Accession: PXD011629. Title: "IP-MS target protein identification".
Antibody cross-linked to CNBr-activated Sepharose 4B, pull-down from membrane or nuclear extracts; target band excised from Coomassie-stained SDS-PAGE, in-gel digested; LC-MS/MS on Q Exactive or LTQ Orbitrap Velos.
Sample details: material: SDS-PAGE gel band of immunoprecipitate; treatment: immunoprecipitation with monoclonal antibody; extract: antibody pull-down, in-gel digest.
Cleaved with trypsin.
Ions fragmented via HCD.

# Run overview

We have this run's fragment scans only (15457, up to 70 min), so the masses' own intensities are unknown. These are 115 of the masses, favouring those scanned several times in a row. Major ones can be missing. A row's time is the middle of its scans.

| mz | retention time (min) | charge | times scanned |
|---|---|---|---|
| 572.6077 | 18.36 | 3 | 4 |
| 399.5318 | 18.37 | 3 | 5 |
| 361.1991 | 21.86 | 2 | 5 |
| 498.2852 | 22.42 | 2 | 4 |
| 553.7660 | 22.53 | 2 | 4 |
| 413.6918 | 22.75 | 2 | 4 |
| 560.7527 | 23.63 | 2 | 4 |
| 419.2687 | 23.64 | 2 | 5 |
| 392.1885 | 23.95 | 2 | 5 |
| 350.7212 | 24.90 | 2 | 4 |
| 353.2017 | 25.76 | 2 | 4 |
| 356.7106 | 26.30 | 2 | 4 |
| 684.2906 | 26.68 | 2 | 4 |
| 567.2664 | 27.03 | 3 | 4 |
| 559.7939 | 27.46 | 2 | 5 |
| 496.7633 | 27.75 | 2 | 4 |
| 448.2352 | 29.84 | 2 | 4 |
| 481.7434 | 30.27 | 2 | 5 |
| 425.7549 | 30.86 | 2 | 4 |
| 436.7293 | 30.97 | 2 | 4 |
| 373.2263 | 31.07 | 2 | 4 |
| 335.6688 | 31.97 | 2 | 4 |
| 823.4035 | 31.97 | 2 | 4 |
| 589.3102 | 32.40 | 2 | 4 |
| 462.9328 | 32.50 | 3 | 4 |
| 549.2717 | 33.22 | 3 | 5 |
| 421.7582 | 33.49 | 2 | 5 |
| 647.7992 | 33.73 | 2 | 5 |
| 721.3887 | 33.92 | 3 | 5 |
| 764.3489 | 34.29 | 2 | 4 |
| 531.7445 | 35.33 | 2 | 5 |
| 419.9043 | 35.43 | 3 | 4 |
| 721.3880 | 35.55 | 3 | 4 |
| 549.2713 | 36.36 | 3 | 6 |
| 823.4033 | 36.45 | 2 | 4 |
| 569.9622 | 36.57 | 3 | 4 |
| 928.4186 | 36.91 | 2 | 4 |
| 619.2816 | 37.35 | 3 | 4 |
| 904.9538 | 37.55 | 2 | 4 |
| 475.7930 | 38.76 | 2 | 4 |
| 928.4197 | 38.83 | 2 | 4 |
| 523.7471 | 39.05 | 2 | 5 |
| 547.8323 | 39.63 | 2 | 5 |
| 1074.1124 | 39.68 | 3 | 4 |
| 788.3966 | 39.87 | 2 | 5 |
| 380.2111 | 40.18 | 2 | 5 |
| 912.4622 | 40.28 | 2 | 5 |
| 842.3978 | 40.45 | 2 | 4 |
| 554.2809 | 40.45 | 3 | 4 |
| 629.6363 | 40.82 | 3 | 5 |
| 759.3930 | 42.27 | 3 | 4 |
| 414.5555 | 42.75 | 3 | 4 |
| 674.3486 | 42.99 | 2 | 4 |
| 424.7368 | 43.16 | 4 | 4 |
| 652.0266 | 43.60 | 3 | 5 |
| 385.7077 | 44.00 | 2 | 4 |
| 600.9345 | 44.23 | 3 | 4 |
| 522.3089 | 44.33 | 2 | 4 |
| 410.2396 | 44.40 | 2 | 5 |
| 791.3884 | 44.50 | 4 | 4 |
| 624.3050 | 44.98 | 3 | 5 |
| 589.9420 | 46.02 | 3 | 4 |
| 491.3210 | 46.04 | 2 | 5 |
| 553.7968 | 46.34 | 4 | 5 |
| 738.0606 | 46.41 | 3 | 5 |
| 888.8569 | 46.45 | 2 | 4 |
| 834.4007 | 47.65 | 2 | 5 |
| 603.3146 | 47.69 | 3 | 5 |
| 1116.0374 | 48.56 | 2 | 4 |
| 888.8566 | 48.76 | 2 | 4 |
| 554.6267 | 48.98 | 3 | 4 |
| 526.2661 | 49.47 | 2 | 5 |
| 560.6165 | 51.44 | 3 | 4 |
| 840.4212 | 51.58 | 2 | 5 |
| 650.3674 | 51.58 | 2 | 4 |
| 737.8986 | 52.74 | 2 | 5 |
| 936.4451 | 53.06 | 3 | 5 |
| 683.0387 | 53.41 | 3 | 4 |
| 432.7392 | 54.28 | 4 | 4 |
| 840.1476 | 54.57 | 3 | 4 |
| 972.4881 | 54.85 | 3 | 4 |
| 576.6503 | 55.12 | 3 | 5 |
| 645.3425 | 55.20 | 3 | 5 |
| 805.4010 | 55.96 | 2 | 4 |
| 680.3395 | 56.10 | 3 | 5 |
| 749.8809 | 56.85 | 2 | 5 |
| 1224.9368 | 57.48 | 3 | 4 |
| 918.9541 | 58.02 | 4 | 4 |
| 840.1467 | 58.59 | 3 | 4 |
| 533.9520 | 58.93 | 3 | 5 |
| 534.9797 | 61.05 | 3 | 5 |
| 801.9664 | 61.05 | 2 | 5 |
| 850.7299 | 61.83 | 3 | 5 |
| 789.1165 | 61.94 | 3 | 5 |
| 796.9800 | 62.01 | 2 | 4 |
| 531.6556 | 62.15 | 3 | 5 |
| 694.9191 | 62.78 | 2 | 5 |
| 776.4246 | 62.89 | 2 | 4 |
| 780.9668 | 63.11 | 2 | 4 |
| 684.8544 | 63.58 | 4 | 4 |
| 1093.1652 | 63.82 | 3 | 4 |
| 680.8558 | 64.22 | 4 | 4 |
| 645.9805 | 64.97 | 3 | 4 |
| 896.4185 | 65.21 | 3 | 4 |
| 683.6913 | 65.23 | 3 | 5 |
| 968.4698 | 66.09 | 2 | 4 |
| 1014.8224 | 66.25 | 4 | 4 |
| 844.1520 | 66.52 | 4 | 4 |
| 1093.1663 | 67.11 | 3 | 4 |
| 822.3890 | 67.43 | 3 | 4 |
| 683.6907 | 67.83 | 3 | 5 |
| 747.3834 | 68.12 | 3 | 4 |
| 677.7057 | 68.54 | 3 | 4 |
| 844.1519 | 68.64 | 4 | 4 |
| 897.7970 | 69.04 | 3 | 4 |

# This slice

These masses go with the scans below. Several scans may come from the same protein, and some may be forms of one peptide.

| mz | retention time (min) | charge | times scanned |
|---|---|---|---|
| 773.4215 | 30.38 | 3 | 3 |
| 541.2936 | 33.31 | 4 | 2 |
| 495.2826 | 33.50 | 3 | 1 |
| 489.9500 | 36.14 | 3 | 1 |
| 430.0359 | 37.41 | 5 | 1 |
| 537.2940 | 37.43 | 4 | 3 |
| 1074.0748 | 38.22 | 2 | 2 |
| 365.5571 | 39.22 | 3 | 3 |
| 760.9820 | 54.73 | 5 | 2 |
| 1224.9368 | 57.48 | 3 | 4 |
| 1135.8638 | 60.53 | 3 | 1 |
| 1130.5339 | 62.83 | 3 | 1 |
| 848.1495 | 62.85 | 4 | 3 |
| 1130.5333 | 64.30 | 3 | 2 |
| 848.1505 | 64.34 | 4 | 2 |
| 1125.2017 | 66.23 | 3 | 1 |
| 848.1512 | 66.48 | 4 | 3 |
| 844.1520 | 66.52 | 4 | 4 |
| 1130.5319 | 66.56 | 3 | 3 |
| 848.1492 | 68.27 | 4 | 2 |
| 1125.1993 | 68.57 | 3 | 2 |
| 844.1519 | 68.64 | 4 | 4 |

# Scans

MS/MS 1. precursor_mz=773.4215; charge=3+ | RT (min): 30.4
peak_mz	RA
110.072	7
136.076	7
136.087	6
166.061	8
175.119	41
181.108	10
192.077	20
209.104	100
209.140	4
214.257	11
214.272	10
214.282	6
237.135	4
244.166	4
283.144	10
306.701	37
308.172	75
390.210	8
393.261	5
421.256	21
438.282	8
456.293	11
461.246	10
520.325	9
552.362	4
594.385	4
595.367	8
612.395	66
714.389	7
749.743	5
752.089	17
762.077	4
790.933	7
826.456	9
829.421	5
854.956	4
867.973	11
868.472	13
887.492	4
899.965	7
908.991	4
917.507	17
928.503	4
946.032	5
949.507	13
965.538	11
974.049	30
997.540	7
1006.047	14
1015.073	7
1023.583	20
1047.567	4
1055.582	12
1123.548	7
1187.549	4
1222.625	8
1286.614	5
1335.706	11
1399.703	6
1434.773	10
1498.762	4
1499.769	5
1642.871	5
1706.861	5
Peaks accounted for:
- y1, 175.119
- y5, 612.395
- y5 2+, 306.701
- y14 2+, 790.933
- y15 2+, 826.456
- y16 2+, 899.965
- y17 2+, 949.507
- y18 2+, 1006.047
- y19 2+, 1055.582
- y20 3+, 749.743
- b2, 209.104
- b3, 308.172
- b4, 421.256
- b5, 520.325
- b16, 1706.861
- y5-NH3, 595.367
- y16-CH4SO 2+, 867.973
- y17-CH4SO 2+, 917.507
- y18-CH4SO 2+, 974.049
- y18-NH3 2+, 997.540
- y19-CH4SO 2+, 1023.583
- b16-CH4SO, 1642.871
- a2, 181.108
- a4, 393.261
- p-CH4SO 3+, 752.089
- int HV-CO, 209.140
- int HV, 237.135
- int PALR, 438.282
- immonium H, 110.072
- y16-CH4SO 2+ iso1, 868.472
Likeliest peptide: AHVIVM(ox)AATNRPNSIDPALRR
Probability correct: 90%

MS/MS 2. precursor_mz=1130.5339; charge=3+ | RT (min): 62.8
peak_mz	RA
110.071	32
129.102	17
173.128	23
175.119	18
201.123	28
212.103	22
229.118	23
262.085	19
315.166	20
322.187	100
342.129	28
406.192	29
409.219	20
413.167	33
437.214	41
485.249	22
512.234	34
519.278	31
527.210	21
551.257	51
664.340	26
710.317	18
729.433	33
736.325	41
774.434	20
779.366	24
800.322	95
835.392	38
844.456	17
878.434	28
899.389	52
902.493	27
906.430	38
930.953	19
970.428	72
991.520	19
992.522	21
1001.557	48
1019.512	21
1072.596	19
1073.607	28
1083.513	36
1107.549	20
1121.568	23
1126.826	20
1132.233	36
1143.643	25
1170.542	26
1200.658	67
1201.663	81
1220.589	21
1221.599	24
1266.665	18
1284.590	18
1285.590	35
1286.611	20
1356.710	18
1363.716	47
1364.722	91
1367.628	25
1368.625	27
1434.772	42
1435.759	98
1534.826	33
Peaks accounted for:
- y1, 175.119
- y2, 322.187
- y3, 437.214
- y6, 800.322
- y7, 899.389
- y8, 970.428
- y9, 1083.513
- y10, 1170.542
- y11, 1284.590
- b2 2+, 129.102
- b6, 729.433
- b7, 844.456
- y6-CH4SO, 736.325
- y7-CH4SO, 835.392
- y8-CH4SO, 906.430
- y9-CH4SO, 1019.512
- y11-CH4SO, 1220.589
- y12-CH4SO, 1367.628
- b4-H2O, 485.249
- int NSL, 315.166
- y11-CH4SO iso1, 1221.599
- y12-CH4SO iso1, 1368.625
Likeliest peptide: KKMDLIDLEDETIDAEVM(ox)NSLAVTM(ox)DDFR
Probability correct: 90%

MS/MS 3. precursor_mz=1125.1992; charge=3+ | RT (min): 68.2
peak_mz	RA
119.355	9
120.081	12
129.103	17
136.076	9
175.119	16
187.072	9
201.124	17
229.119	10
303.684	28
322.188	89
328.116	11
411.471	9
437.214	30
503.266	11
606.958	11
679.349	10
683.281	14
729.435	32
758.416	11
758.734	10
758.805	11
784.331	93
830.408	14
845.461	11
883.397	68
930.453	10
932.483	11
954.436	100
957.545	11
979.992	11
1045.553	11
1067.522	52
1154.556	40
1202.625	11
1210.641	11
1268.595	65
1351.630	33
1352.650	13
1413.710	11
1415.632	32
Relative to scan 2, the neutral mass is about 16.00 Da lighter. The peaks in common include scan 2's b2 2+, b6, y1, y2 and y3. Moved by the same mass: that scan's y6 to 784.331, y7 to 883.397, y8 to 954.436, y9 to 1067.522, y10 to 1154.556.
Peaks accounted for:
- y1, 175.119
- y2, 322.188
- y3, 437.214
- y5, 683.281
- y6, 784.331
- y7, 883.397
- y8, 954.436
- y9, 1067.522
- y10, 1154.556
- y11, 1268.595
- y12, 1415.632
- b2 2+, 129.103
- b4, 503.266
- b6, 729.435
- b8, 957.545
- b14 2+, 830.408
- b16 2+, 930.453
- b17 2+, 979.992
- y12-CH4SO, 1351.630
- int DA, 187.072
- int SL, 201.124
- int DL, 229.119
- immonium F, 120.081
Likeliest peptide: KKMDLIDLEDETIDAEVM(ox)NSLAVTMDDFR
Probability correct: 99%

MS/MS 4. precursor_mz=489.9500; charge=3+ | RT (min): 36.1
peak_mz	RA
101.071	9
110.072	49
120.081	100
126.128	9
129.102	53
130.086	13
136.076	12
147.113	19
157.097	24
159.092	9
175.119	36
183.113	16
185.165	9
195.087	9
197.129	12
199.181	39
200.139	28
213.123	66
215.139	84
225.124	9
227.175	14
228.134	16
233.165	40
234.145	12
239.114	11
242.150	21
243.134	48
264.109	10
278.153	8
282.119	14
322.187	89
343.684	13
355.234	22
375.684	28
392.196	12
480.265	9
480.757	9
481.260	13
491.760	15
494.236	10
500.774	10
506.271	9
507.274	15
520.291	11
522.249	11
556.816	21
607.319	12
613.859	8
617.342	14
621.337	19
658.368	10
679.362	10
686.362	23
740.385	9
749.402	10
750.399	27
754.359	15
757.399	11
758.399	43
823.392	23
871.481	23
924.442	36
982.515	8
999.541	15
Peaks accounted for:
- y1, 147.113
- y2, 278.153
- y3, 392.196
- y4, 520.291
- y5, 621.337
- y6, 758.399
- y7, 871.481
- y8, 999.541
- y9 2+, 556.816
- b2, 243.134
- y1-H2O, 129.102
- y1-NH3, 130.086
- y6-H2O, 740.385
- y8-NH3, 982.515
- y8-NH3 2+, 491.760
- b2-H2O, 225.124
- a2, 215.139
- int ILQ, 355.234
- immonium Q, 101.071
- immonium H, 110.072
Likeliest peptide: LEILQIHTKNMK
Probability correct: 99%

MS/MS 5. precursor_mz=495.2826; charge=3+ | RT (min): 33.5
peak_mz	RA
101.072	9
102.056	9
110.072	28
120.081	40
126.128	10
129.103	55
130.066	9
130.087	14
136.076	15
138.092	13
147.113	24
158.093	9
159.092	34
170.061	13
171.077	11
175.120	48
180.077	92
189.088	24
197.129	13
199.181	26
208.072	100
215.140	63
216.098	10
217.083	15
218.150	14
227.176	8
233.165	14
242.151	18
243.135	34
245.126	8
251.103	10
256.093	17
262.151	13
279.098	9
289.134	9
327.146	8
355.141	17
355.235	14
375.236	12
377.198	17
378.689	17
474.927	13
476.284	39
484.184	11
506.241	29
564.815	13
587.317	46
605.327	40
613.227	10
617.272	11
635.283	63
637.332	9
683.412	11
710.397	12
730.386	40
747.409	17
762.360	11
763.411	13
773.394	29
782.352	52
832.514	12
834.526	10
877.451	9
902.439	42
Relative to scan 4, this peptide measures about 16.00 Da heavier. Recurring here: that scan's b2 and y1. Shifted by that mass, divided by the ion's charge: that scan's y5 to 637.332, y9 2+ to 564.815.
Peaks accounted for:
- y1, 147.113
- y5, 637.332
- y9 2+, 564.815
- b2, 243.135
- y1-H2O, 129.103
- y1-NH3, 130.087
- y6-CH4SO, 710.397
- y6-H2O 2+, 378.689
- a2, 215.140
- immonium Q, 101.072
- immonium E, 102.056
- immonium H, 110.072
Likeliest peptide: LEILQIHTKNM(ox)K
Probability correct: 90%

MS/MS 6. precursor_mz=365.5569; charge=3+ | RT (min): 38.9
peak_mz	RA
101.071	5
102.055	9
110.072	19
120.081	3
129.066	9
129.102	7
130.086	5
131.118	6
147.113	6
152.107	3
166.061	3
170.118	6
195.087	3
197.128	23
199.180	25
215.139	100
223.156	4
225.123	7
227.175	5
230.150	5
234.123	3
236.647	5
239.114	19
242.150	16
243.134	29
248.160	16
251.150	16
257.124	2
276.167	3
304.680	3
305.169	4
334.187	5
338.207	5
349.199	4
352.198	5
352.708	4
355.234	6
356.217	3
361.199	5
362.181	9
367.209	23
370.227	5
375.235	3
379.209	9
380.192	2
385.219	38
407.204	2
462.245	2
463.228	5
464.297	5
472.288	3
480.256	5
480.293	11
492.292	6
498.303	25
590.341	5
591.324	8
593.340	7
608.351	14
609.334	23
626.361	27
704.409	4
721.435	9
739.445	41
Relative to scan 4, the neutral mass is about 373.18 Da lighter. The peaks in common include scan 4's b2 and y1. Moved by the same mass, divided by the ion's charge: that scan's y5 to 248.160 (y2 here), y6 to 385.219 (y3 here), y7 to 498.303 (y4 here), y8 to 626.361 (y5 here), y9 2+ to 370.227 (y6 2+ here).
Peaks accounted for:
- y1, 147.113
- y2, 248.160
- y3, 385.219
- y4, 498.303
- y5, 626.361
- y6, 739.445
- y6 2+, 370.227
- b2, 243.134
- b3, 356.217
- y1-H2O, 129.102
- y1-NH3, 130.086
- y2-H2O, 230.150
- y3-H2O, 367.209
- y4-H2O, 480.293
- y5-H2O, 608.351
- y5-NH3, 609.334
- y5-H2O 2+, 304.680
- y5-NH3 2+, 305.169
- y6-H2O, 721.435
- b2-H2O, 225.123
- b3-H2O, 338.207
- a2, 215.139
- int IL-CO, 199.180
- int IH-CO, 223.156
- int IL, 227.175
- int HT, 239.114
- int LQ, 242.150
- int IH, 251.150
- int IHT-H2O, 334.187
- int IHT, 352.198
- int ILQ, 355.234
- int QIH, 379.209
- int QIHT, 480.256
- int LQIH, 492.292
- immonium Q, 101.071
- immonium E, 102.055
- immonium H, 110.072
Likeliest peptide: LEILQIHTK
Probability correct: 99%

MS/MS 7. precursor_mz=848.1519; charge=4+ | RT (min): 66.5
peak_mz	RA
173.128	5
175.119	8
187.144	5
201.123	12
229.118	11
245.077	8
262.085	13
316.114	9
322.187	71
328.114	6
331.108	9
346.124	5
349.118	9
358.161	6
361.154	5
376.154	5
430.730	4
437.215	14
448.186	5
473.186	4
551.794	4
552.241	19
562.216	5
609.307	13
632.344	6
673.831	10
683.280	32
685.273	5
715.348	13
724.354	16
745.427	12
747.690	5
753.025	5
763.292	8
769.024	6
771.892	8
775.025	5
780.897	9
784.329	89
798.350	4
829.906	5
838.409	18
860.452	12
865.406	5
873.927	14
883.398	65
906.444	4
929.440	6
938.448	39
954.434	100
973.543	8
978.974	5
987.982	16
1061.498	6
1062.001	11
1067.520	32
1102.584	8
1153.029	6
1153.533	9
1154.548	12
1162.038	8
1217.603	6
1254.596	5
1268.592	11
Same neutral mass as scan 2, in a different charge state, but 4 min later. A modification may sit on another residue here, which would move the fragments between the two sites. Recurring here: that scan's y1, y2 and y3.
Peaks accounted for:
- y1, 175.119
- y2, 322.187
- y3, 437.215
- y4, 552.241
- y5, 683.280
- y6, 784.329
- y7, 883.398
- y8, 954.434
- y9, 1067.520
- y10, 1154.548
- y11, 1268.592
- b5, 632.344
- b6, 745.427
- b7, 860.452
- b7 2+, 430.730
- b8, 973.543
- b9, 1102.584
- b9 2+, 551.794
- b10, 1217.603
- b10 2+, 609.307
- b11 2+, 673.831
- b12 2+, 724.354
- b13 2+, 780.897
- b14 2+, 838.409
- b15 2+, 873.927
- b16 2+, 938.448
- b17 2+, 987.982
- b18 2+, 1061.498
- b20 2+, 1162.038
- b20 3+, 775.025
- b12-H2O 2+, 715.348
- b13-H2O 2+, 771.892
- b15-NH3 2+, 865.406
- b16-H2O 2+, 929.440
- b17-H2O 2+, 978.974
- b20-H2O 2+, 1153.029
- b20-NH3 2+, 1153.533
- int SL-CO, 173.128
- int SL, 201.123
- int DL, 229.118
- int ED, 245.077
- int M(ox)N, 262.085
- int DAE, 316.114
- int DET-H2O, 328.114
- int M(ox)NS-H2O, 331.108
- int DET, 346.124
- int M(ox)NS, 349.118
- int DLE, 358.161
- int VM(ox)N, 361.154
- int M(ox)DL, 376.154
- int VM(ox)NS, 448.186
- int DLED, 473.186
- b18 2+ iso1, 1062.001
Likeliest peptide: KKM(ox)DLIDLEDETIDAEVM(ox)NSLAVTMDDFR
Probability correct: 99%

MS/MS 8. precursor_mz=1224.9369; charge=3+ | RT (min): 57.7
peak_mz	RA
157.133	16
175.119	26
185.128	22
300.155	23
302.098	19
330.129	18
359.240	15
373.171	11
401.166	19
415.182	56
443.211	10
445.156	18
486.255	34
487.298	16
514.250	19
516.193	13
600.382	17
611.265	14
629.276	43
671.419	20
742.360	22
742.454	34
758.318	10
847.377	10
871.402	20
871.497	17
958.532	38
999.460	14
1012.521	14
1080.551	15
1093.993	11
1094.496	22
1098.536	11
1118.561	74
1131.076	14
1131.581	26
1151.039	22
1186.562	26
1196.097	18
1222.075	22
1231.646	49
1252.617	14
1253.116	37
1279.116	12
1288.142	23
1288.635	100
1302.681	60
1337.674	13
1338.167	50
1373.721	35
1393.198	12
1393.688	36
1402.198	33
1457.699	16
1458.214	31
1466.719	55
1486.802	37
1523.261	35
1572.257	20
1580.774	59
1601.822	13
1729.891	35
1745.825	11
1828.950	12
Peaks accounted for:
- y1, 175.119
- y3, 359.240
- y4, 487.298
- y5, 600.382
- y6, 671.419
- y7, 742.454
- y8, 871.497
- y9, 958.532
- y10, 1118.561
- y11, 1231.646
- y12, 1302.681
- y13, 1373.721
- y14, 1486.802
- y15, 1601.822
- y17, 1729.891
- y18, 1828.950
- y21 2+, 1080.551
- y22 2+, 1131.076
- y24 2+, 1252.617
- y25 2+, 1288.142
- y26 2+, 1337.674
- b2, 185.128
- b3, 300.155
- b4, 415.182
- b5, 514.250
- b6, 629.276
- b7, 742.360
- b8, 871.402
- b9, 999.460
- b10, 1098.536
- b21 2+, 1093.993
- y27-NH3 2+, 1393.198
- y28-NH3 2+, 1457.699
- b6-H2O, 611.265
- a2, 157.133
- a5, 486.255
- int ADD, 302.098
- int DDV, 330.129
- int ADDV, 401.166
- int DVDL, 443.211
- int DDVD, 445.156
- b21 2+ iso1, 1094.496
- y22 2+ iso1, 1131.581
- y24 2+ iso1, 1253.116
- y27-NH3 2+ iso1, 1393.688
Likeliest peptide: LADDVDLEQVANETHGHVGADLAALC(cam)SEAALQAIR
Probability correct: 99%

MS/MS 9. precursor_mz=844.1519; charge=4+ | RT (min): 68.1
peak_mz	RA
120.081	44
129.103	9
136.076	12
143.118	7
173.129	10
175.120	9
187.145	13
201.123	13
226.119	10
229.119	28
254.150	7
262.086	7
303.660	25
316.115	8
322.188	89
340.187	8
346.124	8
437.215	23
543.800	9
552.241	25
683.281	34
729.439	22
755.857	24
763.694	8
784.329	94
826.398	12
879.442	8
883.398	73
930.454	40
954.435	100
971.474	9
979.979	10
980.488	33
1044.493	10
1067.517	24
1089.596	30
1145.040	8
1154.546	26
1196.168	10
The same neutral mass as scan 3, at another charge and at about the same time. Recurring here: scan 3's y2, y3, y5, y6, y7, y8, y9 and y10.
Peaks accounted for:
- y1, 175.120
- y2, 322.188
- y3, 437.215
- y4, 552.241
- y5, 683.281
- y6, 784.329
- y7, 883.398
- y8, 954.435
- y9, 1067.517
- y10, 1154.546
- b2 2+, 129.103
- b6, 729.439
- b9 2+, 543.800
- b16 2+, 930.454
- b17 2+, 979.979
- b17-NH3 2+, 971.474
- b18-H2O 2+, 1044.493
- b20-H2O 2+, 1145.040
- int SL-CO, 173.129
- int SL, 201.123
- int DL, 229.119
- int M(ox)N, 262.086
- int DAE, 316.115
- int DET, 346.124
- immonium F, 120.081
Likeliest peptide: KKMDLIDLEDETIDAEVM(ox)NSLAVTMDDFR
Probability correct: 98%

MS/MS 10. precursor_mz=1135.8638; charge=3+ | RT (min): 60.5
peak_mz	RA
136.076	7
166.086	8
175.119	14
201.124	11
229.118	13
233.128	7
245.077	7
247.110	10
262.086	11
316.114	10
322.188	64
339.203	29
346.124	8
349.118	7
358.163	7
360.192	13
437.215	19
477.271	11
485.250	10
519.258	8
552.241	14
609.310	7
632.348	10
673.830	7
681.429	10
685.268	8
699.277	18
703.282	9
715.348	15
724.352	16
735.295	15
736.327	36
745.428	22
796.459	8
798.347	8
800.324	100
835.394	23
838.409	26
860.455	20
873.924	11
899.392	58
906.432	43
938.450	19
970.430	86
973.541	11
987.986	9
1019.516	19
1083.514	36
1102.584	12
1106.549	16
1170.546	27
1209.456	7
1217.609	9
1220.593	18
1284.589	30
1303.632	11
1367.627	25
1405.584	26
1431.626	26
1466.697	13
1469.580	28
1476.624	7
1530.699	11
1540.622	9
Against scan 2, the neutral mass is about 15.99 Da heavier. The peaks in common include that scan's y1, y2 and y3. Moved by the same mass: scan 2's b6 to 745.428, b7 to 860.455.
Peaks accounted for:
- y1, 175.119
- y2, 322.188
- y3, 437.215
- y4, 552.241
- y12, 1431.626
- y13, 1530.699
- b4, 519.258
- b5, 632.348
- b6, 745.428
- b7, 860.455
- b8, 973.541
- b9, 1102.584
- b10, 1217.609
- b10 2+, 609.310
- b11 2+, 673.830
- b12 2+, 724.352
- b14 2+, 838.409
- b15 2+, 873.924
- b16 2+, 938.450
- b17 2+, 987.986
- b6-CH4SO, 681.429
- b7-CH4SO, 796.459
- b12-H2O 2+, 715.348
- int DAE, 316.114
- int DET, 346.124
- int DLE, 358.163
Likeliest peptide: KKM(ox)DLIDLEDETIDAEVMNSLAVTM(diox)DDFR
Probability correct: 60%
Next best: KKM(ox)DLIDLEDETIDAEVM(diox)NSLAVTMDDFR (confidence 25%)

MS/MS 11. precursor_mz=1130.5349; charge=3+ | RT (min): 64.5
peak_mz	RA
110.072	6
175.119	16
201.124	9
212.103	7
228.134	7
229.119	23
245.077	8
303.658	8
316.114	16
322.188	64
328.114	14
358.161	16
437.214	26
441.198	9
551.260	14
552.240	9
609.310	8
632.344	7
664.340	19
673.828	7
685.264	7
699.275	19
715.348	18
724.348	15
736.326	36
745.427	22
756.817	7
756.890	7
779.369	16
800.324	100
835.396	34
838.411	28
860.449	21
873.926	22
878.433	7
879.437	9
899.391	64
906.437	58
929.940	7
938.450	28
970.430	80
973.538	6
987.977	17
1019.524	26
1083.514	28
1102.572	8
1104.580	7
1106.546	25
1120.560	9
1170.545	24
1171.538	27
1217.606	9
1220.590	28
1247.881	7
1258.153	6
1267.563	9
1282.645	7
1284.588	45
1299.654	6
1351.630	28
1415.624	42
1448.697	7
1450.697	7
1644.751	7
Same precursor as scan 2, but 2 min later. A modification may sit on another residue here, which would move the fragments between the two sites. The peaks in common include scan 2's y2, y3, y6, y7, y8, y9, y10 and y11.
Peaks accounted for:
- y1, 175.119
- y2, 322.188
- y3, 437.214
- y4, 552.240
- y5, 699.275
- y6, 800.324
- y7, 899.391
- y8, 970.430
- y9, 1083.514
- y10, 1170.545
- y11, 1284.588
- y12, 1415.624
- b5, 632.344
- b6, 745.427
- b7, 860.449
- b8, 973.538
- b9, 1102.572
- b10, 1217.606
- b10 2+, 609.310
- b11 2+, 673.828
- b12 2+, 724.348
- b14 2+, 838.411
- b15 2+, 873.926
- b16 2+, 938.450
- b17 2+, 987.977
- y6-CH4SO, 736.326
- y7-CH4SO, 835.396
- y7-H2O 2+, 441.198
- y8-CH4SO, 906.437
- y10-CH4SO, 1106.546
- y11-CH4SO, 1220.590
- y11-NH3, 1267.563
- y12-CH4SO, 1351.630
- y13-CH4SO, 1450.697
- b11-CH4SO, 1282.645
- b12-H2O 2+, 715.348
- b16-NH3 2+, 929.940
- int SL, 201.124
- int DL, 229.119
- int ED, 245.077
- int DAE, 316.114
- int DLE, 358.161
- y10 iso1, 1171.538
Likeliest peptide: KKM(ox)DLIDLEDETIDAEVMNSLAVTM(ox)DDFR
Probability correct: 99%

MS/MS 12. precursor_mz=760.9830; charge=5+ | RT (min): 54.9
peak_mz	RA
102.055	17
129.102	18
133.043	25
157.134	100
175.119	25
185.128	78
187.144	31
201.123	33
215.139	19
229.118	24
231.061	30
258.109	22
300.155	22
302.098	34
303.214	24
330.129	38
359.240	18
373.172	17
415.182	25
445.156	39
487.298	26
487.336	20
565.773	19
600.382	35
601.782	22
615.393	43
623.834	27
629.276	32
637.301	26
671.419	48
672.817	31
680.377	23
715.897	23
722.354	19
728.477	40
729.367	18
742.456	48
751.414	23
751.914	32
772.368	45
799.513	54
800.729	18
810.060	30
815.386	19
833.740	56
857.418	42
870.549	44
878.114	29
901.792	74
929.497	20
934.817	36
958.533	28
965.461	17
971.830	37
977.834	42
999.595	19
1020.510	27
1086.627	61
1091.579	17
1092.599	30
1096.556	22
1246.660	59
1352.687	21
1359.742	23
Against scan 8, the neutral mass is about 128.09 Da heavier. The peaks in common include that scan's b2, b3, b4 and b6. Moved by the same mass: that scan's y1 to 303.214 (y2 here), y3 to 487.336 (y4 here), y4 to 615.393 (y5 here), y5 to 728.477 (y6 here), y6 to 799.513 (y7 here).
Peaks accounted for:
- y2, 303.214
- y4, 487.336
- y5, 615.393
- y6, 728.477
- y7, 799.513
- y8, 870.549
- y9, 999.595
- y10, 1086.627
- y11, 1246.660
- y11 2+, 623.834
- y12, 1359.742
- y12 2+, 680.377
- y13 2+, 715.897
- y14 2+, 751.414
- y18 2+, 929.497
- y25 3+, 878.114
- y26 3+, 901.792
- y27 3+, 934.817
- y29 3+, 1020.510
- y31 3+, 1096.556
- b2, 185.128
- b3, 300.155
- b4, 415.182
- b6, 629.276
- y1-H2O, 129.102
- a2, 157.134
- int DL-CO, 201.123
- int DL, 229.118
- int DD, 231.061
- int EQ, 258.109
- int ADD, 302.098
- int DDV, 330.129
- int DDVD, 445.156
- immonium E, 102.055
- immonium C(cam), 133.043
- y14 2+ iso1, 751.914
Likeliest peptide: LADDVDLEQVANETHGHVGADLAALC(cam)SEAALQAIRK
Probability correct: 99%

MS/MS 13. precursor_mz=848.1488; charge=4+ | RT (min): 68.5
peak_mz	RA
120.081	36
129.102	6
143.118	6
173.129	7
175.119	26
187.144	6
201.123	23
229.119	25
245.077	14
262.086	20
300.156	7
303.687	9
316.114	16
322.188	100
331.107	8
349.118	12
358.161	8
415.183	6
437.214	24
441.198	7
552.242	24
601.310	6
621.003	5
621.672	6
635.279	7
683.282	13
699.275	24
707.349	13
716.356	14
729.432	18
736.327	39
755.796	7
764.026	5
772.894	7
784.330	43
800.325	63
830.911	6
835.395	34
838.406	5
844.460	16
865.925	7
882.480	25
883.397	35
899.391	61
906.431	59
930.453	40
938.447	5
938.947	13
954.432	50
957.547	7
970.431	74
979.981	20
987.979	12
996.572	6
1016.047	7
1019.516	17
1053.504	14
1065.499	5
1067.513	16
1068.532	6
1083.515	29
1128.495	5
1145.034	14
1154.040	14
Same precursor as scan 7, but 2 min later. A modification may sit on another residue here, which would move the fragments between the two sites. Shared peaks include scan 7's y1, y2, y3 and y4.
Peaks accounted for:
- y1, 175.119
- y2, 322.188
- y3, 437.214
- y4, 552.242
- y5, 699.275
- y6, 800.325
- y7, 899.391
- y8, 970.431
- y9, 1083.515
- b2 2+, 129.102
- b6, 729.432
- b7, 844.460
- b8, 957.547
- b10 2+, 601.310
- b12 2+, 716.356
- b13 2+, 772.894
- b15 2+, 865.925
- b16 2+, 930.453
- b17 2+, 979.981
- b18 2+, 1053.504
- b20 2+, 1154.040
- y5-CH4SO, 635.279
- y6-CH4SO, 736.327
- y7-CH4SO, 835.395
- y7-H2O 2+, 441.198
- y8-CH4SO, 906.431
- y9-CH4SO, 1019.516
- y9-H2O, 1065.499
- b12-H2O 2+, 707.349
- b20-H2O 2+, 1145.034
- int SL-CO, 173.129
- int SL, 201.123
- int DL, 229.119
- int ED, 245.077
- int M(ox)N, 262.086
- int IDA, 300.156
- int DAE, 316.114
- int M(ox)NS-H2O, 331.107
- int M(ox)NS, 349.118
- int DLE, 358.161
- int DAEV, 415.183
- immonium F, 120.081
Likeliest peptide: KKMDLIDLEDETIDAEVM(ox)NSLAVTM(ox)DDFR
Probability correct: 99%

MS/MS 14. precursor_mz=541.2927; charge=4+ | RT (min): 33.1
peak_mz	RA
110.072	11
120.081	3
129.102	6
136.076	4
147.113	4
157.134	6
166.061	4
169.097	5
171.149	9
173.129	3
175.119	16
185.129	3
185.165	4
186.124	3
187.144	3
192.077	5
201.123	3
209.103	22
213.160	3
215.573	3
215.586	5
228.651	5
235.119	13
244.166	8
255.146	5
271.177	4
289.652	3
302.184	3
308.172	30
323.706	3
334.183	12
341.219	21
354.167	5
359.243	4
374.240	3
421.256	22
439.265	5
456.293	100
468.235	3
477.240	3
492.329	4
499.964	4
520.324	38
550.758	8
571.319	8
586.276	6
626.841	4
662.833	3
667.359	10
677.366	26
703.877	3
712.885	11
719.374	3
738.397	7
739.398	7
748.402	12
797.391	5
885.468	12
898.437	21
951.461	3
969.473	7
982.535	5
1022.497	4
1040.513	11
Compared with scan 1, the neutral mass is about 156.10 Da lighter. Shared peaks include scan 1's b2, b3, b4, b5 and y1. Moved by the same mass, divided by the ion's charge: that scan's y5 to 456.293 (y4 here), y5 2+ to 228.651 (y4 2+ here), y14 2+ to 712.885 (y13 2+ here), y15 2+ to 748.402 (y14 2+ here).
Peaks accounted for:
- y1, 175.119
- y3, 359.243
- y4, 456.293
- y4 2+, 228.651
- y5, 571.319
- y9, 982.535
- y11 2+, 626.841
- y12 2+, 677.366
- y13 2+, 712.885
- y14 2+, 748.402
- b2, 209.103
- b3, 308.172
- b4, 421.256
- b5, 520.324
- b6, 667.359
- b6 2+, 334.183
- b7, 738.397
- y2-NH3, 271.177
- y4-NH3, 439.265
- y13-H2O 2+, 703.877
- y14-H2O 2+, 739.398
- a5, 492.329
- int AL-CO, 157.134
- int PA, 169.097
- int SI-CO, 173.129
- int AL, 185.129
- int VI-CO, 185.165
- int SI, 201.123
- int VI, 213.160
- immonium H, 110.072
Likeliest peptide: AHVIVM(ox)AATNRPNSIDPALR
Probability correct: 99%

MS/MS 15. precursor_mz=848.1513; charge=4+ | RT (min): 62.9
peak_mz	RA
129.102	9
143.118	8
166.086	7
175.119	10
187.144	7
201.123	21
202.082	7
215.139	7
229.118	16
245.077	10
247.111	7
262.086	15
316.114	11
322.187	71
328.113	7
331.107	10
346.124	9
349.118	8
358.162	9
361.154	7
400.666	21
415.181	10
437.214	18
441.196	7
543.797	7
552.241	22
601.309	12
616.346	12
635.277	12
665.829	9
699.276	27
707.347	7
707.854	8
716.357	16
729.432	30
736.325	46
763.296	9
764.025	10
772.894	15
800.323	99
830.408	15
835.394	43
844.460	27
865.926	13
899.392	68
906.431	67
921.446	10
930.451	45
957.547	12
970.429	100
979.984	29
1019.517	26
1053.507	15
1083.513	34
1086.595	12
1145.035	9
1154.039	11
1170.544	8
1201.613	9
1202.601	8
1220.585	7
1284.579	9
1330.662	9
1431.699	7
Same precursor as scan 7, but 4 min earlier. A modification may sit on another residue here, which would move the fragments between the two sites. Shared peaks include scan 7's y1, y2, y3 and y4.
Peaks accounted for:
- y1, 175.119
- y2, 322.187
- y3, 437.214
- y4, 552.241
- y5, 699.276
- y6, 800.323
- y6 2+, 400.666
- y7, 899.392
- y8, 970.429
- y9, 1083.513
- y10, 1170.544
- y11, 1284.579
- b2 2+, 129.102
- b5, 616.346
- b6, 729.432
- b7, 844.460
- b8, 957.547
- b9, 1086.595
- b9 2+, 543.797
- b10, 1201.613
- b10 2+, 601.309
- b11, 1330.662
- b11 2+, 665.829
- b12, 1431.699
- b12 2+, 716.357
- b13 2+, 772.894
- b14 2+, 830.408
- b15 2+, 865.926
- b16 2+, 930.451
- b17 2+, 979.984
- b18 2+, 1053.507
- b20 2+, 1154.039
- y5-CH4SO, 635.277
- y6-CH4SO, 736.325
- y7-CH4SO, 835.394
- y7-H2O 2+, 441.196
- y8-CH4SO, 906.431
- y9-CH4SO, 1019.517
- y11-CH4SO, 1220.585
- b12-H2O 2+, 707.347
- b16-H2O 2+, 921.446
- b20-H2O 2+, 1145.035
- int TI-CO, 187.144
- int SL, 201.123
- int NS, 202.082
- int TI, 215.139
- int DL, 229.118
- int ED, 245.077
- int VM(ox), 247.111
- int M(ox)N, 262.086
- int DAE, 316.114
- int DET-H2O, 328.113
- int M(ox)NS-H2O, 331.107
- int DET, 346.124
- int M(ox)NS, 349.118
- int DLE, 358.162
- int VM(ox)N, 361.154
- int DAEV, 415.181
- b12-H2O 2+ iso1, 707.854
Likeliest peptide: KKMDLIDLEDETIDAEVM(ox)NSLAVTM(ox)DDFR
Probability correct: 99%

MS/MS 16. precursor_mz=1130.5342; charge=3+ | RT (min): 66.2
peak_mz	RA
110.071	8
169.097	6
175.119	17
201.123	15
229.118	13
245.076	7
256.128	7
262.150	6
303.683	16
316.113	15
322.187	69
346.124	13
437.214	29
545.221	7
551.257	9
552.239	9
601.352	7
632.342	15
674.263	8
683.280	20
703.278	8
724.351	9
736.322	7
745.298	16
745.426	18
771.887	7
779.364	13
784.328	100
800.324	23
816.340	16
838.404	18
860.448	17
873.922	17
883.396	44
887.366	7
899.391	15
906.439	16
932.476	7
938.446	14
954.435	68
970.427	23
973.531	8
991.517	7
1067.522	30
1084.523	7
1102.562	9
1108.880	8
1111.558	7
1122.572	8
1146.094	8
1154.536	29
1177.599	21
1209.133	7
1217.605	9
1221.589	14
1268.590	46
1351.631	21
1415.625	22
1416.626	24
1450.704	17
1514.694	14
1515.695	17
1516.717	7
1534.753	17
The same precursor as scan 2, but 3 min later. A modification may sit on another residue here, which would move the fragments between the two sites. Shared peaks include that scan's y1, y2 and y3.
Peaks accounted for:
- y1, 175.119
- y2, 322.187
- y3, 437.214
- y4, 552.239
- y5, 683.280
- y6, 784.328
- y7, 883.396
- y8, 954.435
- y9, 1067.522
- y11, 1268.590
- y12, 1415.625
- y13, 1514.694
- b5, 632.342
- b6, 745.426
- b7, 860.448
- b8, 973.531
- b10, 1217.605
- b12 2+, 724.351
- b14 2+, 838.404
- b15 2+, 873.922
- b16 2+, 938.446
- y12-CH4SO, 1351.631
- y13-CH4SO, 1450.704
- b13-H2O 2+, 771.887
- int SL, 201.123
- int DL, 229.118
- int ED, 245.076
- int DAE, 316.113
- int DET, 346.124
- y12 iso1, 1416.626
- y13 iso1, 1515.695
Likeliest peptide: KKM(ox)DLIDLEDETIDAEVM(ox)NSLAVTMDDFR
Probability correct: 99%

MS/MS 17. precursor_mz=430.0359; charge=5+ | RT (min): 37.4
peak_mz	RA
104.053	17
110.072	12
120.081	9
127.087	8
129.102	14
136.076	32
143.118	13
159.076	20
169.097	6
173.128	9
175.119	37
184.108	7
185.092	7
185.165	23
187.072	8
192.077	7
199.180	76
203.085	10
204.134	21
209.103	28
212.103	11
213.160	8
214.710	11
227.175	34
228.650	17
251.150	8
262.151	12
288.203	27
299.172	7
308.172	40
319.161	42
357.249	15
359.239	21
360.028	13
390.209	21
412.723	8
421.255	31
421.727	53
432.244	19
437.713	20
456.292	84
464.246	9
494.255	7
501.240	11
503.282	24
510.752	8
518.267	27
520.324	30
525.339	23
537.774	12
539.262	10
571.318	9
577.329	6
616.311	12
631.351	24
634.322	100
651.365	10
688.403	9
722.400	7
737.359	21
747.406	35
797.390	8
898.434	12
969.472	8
Against scan 14, this peptide measures about 16.00 Da lighter. Shared peaks include scan 14's b3, b4, b5, y1, y3, y4, y4 2+ and y5. Shifted by that mass: that scan's b6 to 651.365, b7 to 722.400.
Peaks accounted for:
- y1, 175.119
- y2, 288.203
- y3, 359.239
- y4, 456.292
- y4 2+, 228.650
- y5, 571.318
- b2, 209.103
- b3, 308.172
- b4, 421.255
- b5, 520.324
- b6, 651.365
- b7, 722.400
- immonium M, 104.053
- immonium H, 110.072
Likeliest peptide: AHVIVMAATNRPNSIDPALR
Probability correct: 99%

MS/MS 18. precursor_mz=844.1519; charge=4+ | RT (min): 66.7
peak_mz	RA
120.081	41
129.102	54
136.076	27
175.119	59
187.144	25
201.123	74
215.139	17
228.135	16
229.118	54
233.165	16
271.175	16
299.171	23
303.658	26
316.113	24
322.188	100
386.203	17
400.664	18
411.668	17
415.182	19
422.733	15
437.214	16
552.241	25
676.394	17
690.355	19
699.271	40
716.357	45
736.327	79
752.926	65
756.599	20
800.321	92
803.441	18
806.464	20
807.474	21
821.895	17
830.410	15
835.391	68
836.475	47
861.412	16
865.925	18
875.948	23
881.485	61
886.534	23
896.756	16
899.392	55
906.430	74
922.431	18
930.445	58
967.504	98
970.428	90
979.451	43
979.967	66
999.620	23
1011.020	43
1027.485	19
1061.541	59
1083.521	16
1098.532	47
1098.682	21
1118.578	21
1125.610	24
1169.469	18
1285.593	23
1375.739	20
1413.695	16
The same precursor as scan 9. A modification may sit on another residue here, which would move the fragments between the two sites. Shared peaks include scan 9's b2 2+, b16 2+, y1, y2, y3 and y4.
Peaks accounted for:
- y1, 175.119
- y2, 322.188
- y3, 437.214
- y4, 552.241
- y5, 699.271
- y6, 800.321
- y6 2+, 400.664
- y7, 899.392
- y8, 970.428
- y9, 1083.521
- b2 2+, 129.102
- b7 2+, 422.733
- b12 2+, 716.357
- b14 2+, 830.410
- b15 2+, 865.925
- b16 2+, 930.445
- y6-CH4SO, 736.327
- y7-CH4SO, 835.391
- y8-CH4SO, 906.430
- b12-H2O, 1413.695
- b14-NH3 2+, 821.895
- int DAE, 316.113
- int NSLA, 386.203
- int DAEV, 415.182
- immonium F, 120.081
Likeliest peptide: KKMDLIDLEDETIDAEVMNSLAVTM(ox)DDFR
Probability correct: 99%

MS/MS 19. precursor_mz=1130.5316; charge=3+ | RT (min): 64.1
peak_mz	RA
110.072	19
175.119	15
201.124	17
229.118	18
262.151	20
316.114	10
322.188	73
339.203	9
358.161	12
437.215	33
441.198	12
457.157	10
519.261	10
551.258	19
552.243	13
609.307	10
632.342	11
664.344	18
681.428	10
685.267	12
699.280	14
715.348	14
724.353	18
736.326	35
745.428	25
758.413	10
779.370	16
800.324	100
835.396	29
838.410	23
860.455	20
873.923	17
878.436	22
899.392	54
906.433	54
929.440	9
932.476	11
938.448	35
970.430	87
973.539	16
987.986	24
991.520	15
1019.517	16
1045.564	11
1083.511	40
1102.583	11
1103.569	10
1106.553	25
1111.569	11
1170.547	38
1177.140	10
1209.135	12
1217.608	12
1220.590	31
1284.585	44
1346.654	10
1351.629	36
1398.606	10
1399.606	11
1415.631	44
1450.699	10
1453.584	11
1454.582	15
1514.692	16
Same neutral mass as scan 15, at another charge. A modification may sit on another residue here, which would move the fragments between the two sites. Recurring here: scan 15's y4, y5, y6, y7, y8, y9, y10 and y11.
Peaks accounted for:
- y1, 175.119
- y2, 322.188
- y3, 437.215
- y4, 552.243
- y5, 699.280
- y6, 800.324
- y7, 899.392
- y8, 970.430
- y9, 1083.511
- y10, 1170.547
- y11, 1284.585
- y12, 1415.631
- y13, 1514.692
- b4, 519.261
- b5, 632.342
- b6, 745.428
- b7, 860.455
- b8, 973.539
- b9, 1102.583
- b10, 1217.608
- b10 2+, 609.307
- b11, 1346.654
- b12 2+, 724.353
- b14 2+, 838.410
- b15 2+, 873.923
- b16 2+, 938.448
- b17 2+, 987.986
- y6-CH4SO, 736.326
- y7-CH4SO, 835.396
- y7-H2O 2+, 441.198
- y8-CH4SO, 906.433
- y9-CH4SO, 1019.517
- y10-CH4SO, 1106.553
- y11-CH4SO, 1220.590
- y12-CH4SO, 1351.629
- y12-NH3, 1398.606
- y13-CH4SO, 1450.699
- b6-CH4SO, 681.428
- b12-H2O 2+, 715.348
- b16-H2O 2+, 929.440
- int SL, 201.124
- int DL, 229.118
- int DAE, 316.114
- int DLE, 358.161
- y12-NH3 iso1, 1399.606
Likeliest peptide: KKM(ox)DLIDLEDETIDAEVMNSLAVTM(ox)DDFR
Probability correct: 99%

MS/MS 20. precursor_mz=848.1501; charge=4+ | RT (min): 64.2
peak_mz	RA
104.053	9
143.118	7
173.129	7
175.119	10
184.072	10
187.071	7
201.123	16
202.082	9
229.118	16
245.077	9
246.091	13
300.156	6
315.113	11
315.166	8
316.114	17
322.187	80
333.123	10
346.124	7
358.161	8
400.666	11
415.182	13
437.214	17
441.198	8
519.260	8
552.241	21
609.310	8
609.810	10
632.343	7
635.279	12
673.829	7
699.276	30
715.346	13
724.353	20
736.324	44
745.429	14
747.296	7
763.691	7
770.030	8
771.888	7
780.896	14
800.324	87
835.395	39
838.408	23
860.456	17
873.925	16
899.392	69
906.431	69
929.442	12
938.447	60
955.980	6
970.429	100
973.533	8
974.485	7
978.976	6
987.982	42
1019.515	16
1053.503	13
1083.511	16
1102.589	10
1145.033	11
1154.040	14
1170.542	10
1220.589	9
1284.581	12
Same neutral mass as scan 19, in a different charge state and at about the same time. The peaks in common include that scan's y4, y5, y6, y7, y8, y9, y10 and y11.
Peaks accounted for:
- y1, 175.119
- y2, 322.187
- y3, 437.214
- y4, 552.241
- y5, 699.276
- y6, 800.324
- y6 2+, 400.666
- y7, 899.392
- y8, 970.429
- y9, 1083.511
- y10, 1170.542
- y11, 1284.581
- b4, 519.260
- b5, 632.343
- b6, 745.429
- b7, 860.456
- b8, 973.533
- b9, 1102.589
- b10 2+, 609.310
- b11 2+, 673.829
- b12 2+, 724.353
- b13 2+, 780.896
- b14 2+, 838.408
- b15 2+, 873.925
- b16 2+, 938.447
- b17 2+, 987.982
- b18 2+, 1053.503
- b20 2+, 1154.040
- y5-CH4SO, 635.279
- y6-CH4SO, 736.324
- y7-CH4SO, 835.395
- y7-H2O 2+, 441.198
- y8-CH4SO, 906.431
- y9-CH4SO, 1019.515
- y11-CH4SO, 1220.589
- b12-H2O 2+, 715.346
- b13-H2O 2+, 771.888
- b16-H2O 2+, 929.442
- b17-H2O 2+, 978.976
- b20-H2O 2+, 1145.033
- int SL-CO, 173.129
- int NS-H2O, 184.072
- int DA, 187.071
- int SL, 201.123
- int NS, 202.082
- int DL, 229.118
- int ED, 245.077
- int MN, 246.091
- int IDA, 300.156
- int MNS-H2O, 315.113
- int NSL, 315.166
- int DAE, 316.114
- int MNS, 333.123
- int DET, 346.124
- int DLE, 358.161
- int DAEV, 415.182
- immonium M, 104.053
- b10 2+ iso1, 609.810
Likeliest peptide: KKM(ox)DLIDLEDETIDAEVMNSLAVTM(ox)DDFR
Probability correct: 99%

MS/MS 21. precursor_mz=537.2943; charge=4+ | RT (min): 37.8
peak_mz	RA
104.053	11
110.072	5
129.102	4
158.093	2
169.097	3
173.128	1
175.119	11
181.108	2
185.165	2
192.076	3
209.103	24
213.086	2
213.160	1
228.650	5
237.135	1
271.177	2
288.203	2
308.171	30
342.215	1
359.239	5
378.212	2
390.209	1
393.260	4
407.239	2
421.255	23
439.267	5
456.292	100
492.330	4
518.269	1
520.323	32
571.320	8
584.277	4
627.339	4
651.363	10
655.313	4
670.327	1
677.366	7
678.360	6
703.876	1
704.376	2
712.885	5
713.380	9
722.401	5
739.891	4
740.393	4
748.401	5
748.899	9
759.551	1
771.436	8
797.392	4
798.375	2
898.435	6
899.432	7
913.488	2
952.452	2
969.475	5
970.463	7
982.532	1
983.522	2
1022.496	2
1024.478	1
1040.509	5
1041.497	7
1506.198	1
Same neutral mass as scan 17, at another charge and at about the same time. Shared peaks include that scan's b6, b7, y1, y2, y3, y4, y4 2+ and y5.
Peaks accounted for:
- y1, 175.119
- y2, 288.203
- y3, 359.239
- y4, 456.292
- y4 2+, 228.650
- y5, 571.320
- y7, 771.436
- y9, 982.532
- y12 2+, 677.366
- y13 2+, 712.885
- y14 2+, 748.401
- b2, 209.103
- b3, 308.171
- b4, 421.255
- b5, 520.323
- b6, 651.363
- b7, 722.401
- y1-NH3, 158.093
- y2-NH3, 271.177
- y3-NH3, 342.215
- y4-NH3, 439.267
- y13-H2O 2+, 703.876
- y13-NH3 2+, 704.376
- y14-NH3 2+, 739.891
- a2, 181.108
- a4, 393.260
- a5, 492.330
- int PA, 169.097
- int VI-CO, 185.165
- int DP, 213.086
- int VI, 213.160
- int HV, 237.135
- immonium M, 104.053
- immonium H, 110.072
- y13 2+ iso1, 713.380
- y14-NH3 2+ iso1, 740.393
Likeliest peptide: AHVIVMAATNRPNSIDPALR
Probability correct: 99%

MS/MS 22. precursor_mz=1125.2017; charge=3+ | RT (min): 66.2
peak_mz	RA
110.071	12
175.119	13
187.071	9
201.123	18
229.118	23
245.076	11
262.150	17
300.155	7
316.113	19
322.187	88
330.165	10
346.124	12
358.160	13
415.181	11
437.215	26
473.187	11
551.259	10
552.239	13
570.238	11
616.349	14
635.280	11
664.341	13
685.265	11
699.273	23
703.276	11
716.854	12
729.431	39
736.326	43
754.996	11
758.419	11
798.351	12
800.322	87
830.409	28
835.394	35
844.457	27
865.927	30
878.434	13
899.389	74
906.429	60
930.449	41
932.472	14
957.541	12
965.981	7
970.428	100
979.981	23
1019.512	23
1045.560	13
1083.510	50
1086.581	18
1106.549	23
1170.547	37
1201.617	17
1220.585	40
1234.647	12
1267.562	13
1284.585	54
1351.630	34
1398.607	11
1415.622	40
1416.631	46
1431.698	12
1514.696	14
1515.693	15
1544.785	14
The same neutral mass as scan 9, at another charge, but 2 min earlier. A modification may sit on another residue here, which would move the fragments between the two sites. The peaks in common include scan 9's b6, b16 2+, b17 2+, y1, y2, y3 and y4.
Peaks accounted for:
- y1, 175.119
- y2, 322.187
- y3, 437.215
- y4, 552.239
- y5, 699.273
- y6, 800.322
- y7, 899.389
- y8, 970.428
- y9, 1083.510
- y10, 1170.547
- y11, 1284.585
- y12, 1415.622
- y13, 1514.696
- b5, 616.349
- b6, 729.431
- b7, 844.457
- b8, 957.541
- b9, 1086.581
- b10, 1201.617
- b12, 1431.698
- b13, 1544.785
- b14 2+, 830.409
- b15 2+, 865.927
- b16 2+, 930.449
- b17 2+, 979.981
- y5-CH4SO, 635.280
- y6-CH4SO, 736.326
- y7-CH4SO, 835.394
- y8-CH4SO, 906.429
- y9-CH4SO, 1019.512
- y10-CH4SO, 1106.549
- y11-CH4SO, 1220.585
- y11-NH3, 1267.562
- y12-CH4SO, 1351.630
- y12-NH3, 1398.607
- int DA, 187.071
- int SL, 201.123
- int DL, 229.118
- int ED, 245.076
- int IDA, 300.155
- int DAE, 316.113
- int TID, 330.165
- int DET, 346.124
- int DLE, 358.160
- int DAEV, 415.181
- int DLED, 473.187
- y12 iso1, 1416.631
- y13 iso1, 1515.693
Likeliest peptide: KKMDLIDLEDETIDAEVMNSLAVTM(ox)DDFR
Probability correct: 99%

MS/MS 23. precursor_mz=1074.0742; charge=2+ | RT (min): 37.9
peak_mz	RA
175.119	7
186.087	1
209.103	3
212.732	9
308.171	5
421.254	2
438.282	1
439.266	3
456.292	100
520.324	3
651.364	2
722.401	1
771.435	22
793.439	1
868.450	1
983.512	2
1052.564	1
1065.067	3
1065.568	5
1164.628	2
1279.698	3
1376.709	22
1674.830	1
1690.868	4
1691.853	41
Against scan 21, this peptide measures about 0.99 Da heavier. Recurring here: scan 21's b3, b4, b5, b6, b7, y1, y4 and y7. Moved by the same mass: scan 21's y9 to 983.512.
Peaks accounted for:
- y1, 175.119
- y4, 456.292
- y7, 771.435
- y9, 983.512
- b2, 209.103
- b3, 308.171
- b4, 421.254
- b5, 520.324
- b6, 651.364
- b7, 722.401
- b8, 793.439
- b11, 1164.628
- b13, 1376.709
- b16, 1691.853
- y4-H2O, 438.282
- y4-NH3, 439.266
- y8-H2O, 868.450
- b16-NH3, 1674.830
- p-H2O 2+, 1065.067
- p-NH3 2+, 1065.568
Likeliest peptide: AHVIVMAATNRPN(deam)SIDPALR
Probability correct: 99%

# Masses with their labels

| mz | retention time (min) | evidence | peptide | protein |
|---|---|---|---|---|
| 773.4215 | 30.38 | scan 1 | AHVIVM(ox)AATNRPNSIDPALRR | VCP |
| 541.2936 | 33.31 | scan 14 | AHVIVM(ox)AATNRPNSIDPALR | VCP |
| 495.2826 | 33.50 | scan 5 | LEILQIHTKNM(ox)K | VCP |
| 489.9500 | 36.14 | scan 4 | LEILQIHTKNMK | VCP |
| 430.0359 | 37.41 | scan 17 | AHVIVMAATNRPNSIDPALR | VCP |
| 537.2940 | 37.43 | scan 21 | AHVIVMAATNRPNSIDPALR | VCP |
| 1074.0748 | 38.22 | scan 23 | AHVIVMAATNRPN(deam)SIDPALR | VCP |
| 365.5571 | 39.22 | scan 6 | LEILQIHTK | VCP |
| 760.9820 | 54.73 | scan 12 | LADDVDLEQVANETHGHVGADLAALC(cam)SEAALQAIRK | VCP |
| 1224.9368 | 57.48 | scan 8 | LADDVDLEQVANETHGHVGADLAALC(cam)SEAALQAIR | VCP |
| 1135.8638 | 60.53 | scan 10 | KKM(ox)DLIDLEDETIDAEVMNSLAVTM(diox)DDFR (site uncertain) | VCP |
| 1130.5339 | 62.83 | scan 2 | KKMDLIDLEDETIDAEVM(ox)NSLAVTM(ox)DDFR | VCP |
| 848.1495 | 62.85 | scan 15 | KKMDLIDLEDETIDAEVM(ox)NSLAVTM(ox)DDFR | VCP |
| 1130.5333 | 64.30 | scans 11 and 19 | KKM(ox)DLIDLEDETIDAEVMNSLAVTM(ox)DDFR | VCP |
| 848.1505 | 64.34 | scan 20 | KKM(ox)DLIDLEDETIDAEVMNSLAVTM(ox)DDFR | VCP |
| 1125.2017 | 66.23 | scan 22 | KKMDLIDLEDETIDAEVMNSLAVTM(ox)DDFR | VCP |
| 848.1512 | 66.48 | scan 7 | KKM(ox)DLIDLEDETIDAEVM(ox)NSLAVTMDDFR | VCP |
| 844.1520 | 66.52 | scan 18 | KKMDLIDLEDETIDAEVMNSLAVTM(ox)DDFR | VCP |
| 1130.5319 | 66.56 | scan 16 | KKM(ox)DLIDLEDETIDAEVM(ox)NSLAVTMDDFR | VCP |
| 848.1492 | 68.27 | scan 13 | KKMDLIDLEDETIDAEVM(ox)NSLAVTM(ox)DDFR | VCP |
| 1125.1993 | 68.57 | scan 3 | KKMDLIDLEDETIDAEVM(ox)NSLAVTMDDFR | VCP |
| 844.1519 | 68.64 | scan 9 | KKMDLIDLEDETIDAEVM(ox)NSLAVTMDDFR | VCP |

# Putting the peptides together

- Scans 1, 2, 3, 4, 5, 6, 7, 8, 9, 10, 11, 12, 13, 14, 15, 16, 17, 18, 19, 20, 21, 22 and 23: 7 peptides of Transitional endoplasmic reticulum ATPase (VCP, P55072, Homo sapiens). These scans cover residues 339-359 and 378-453 of its 806 residues.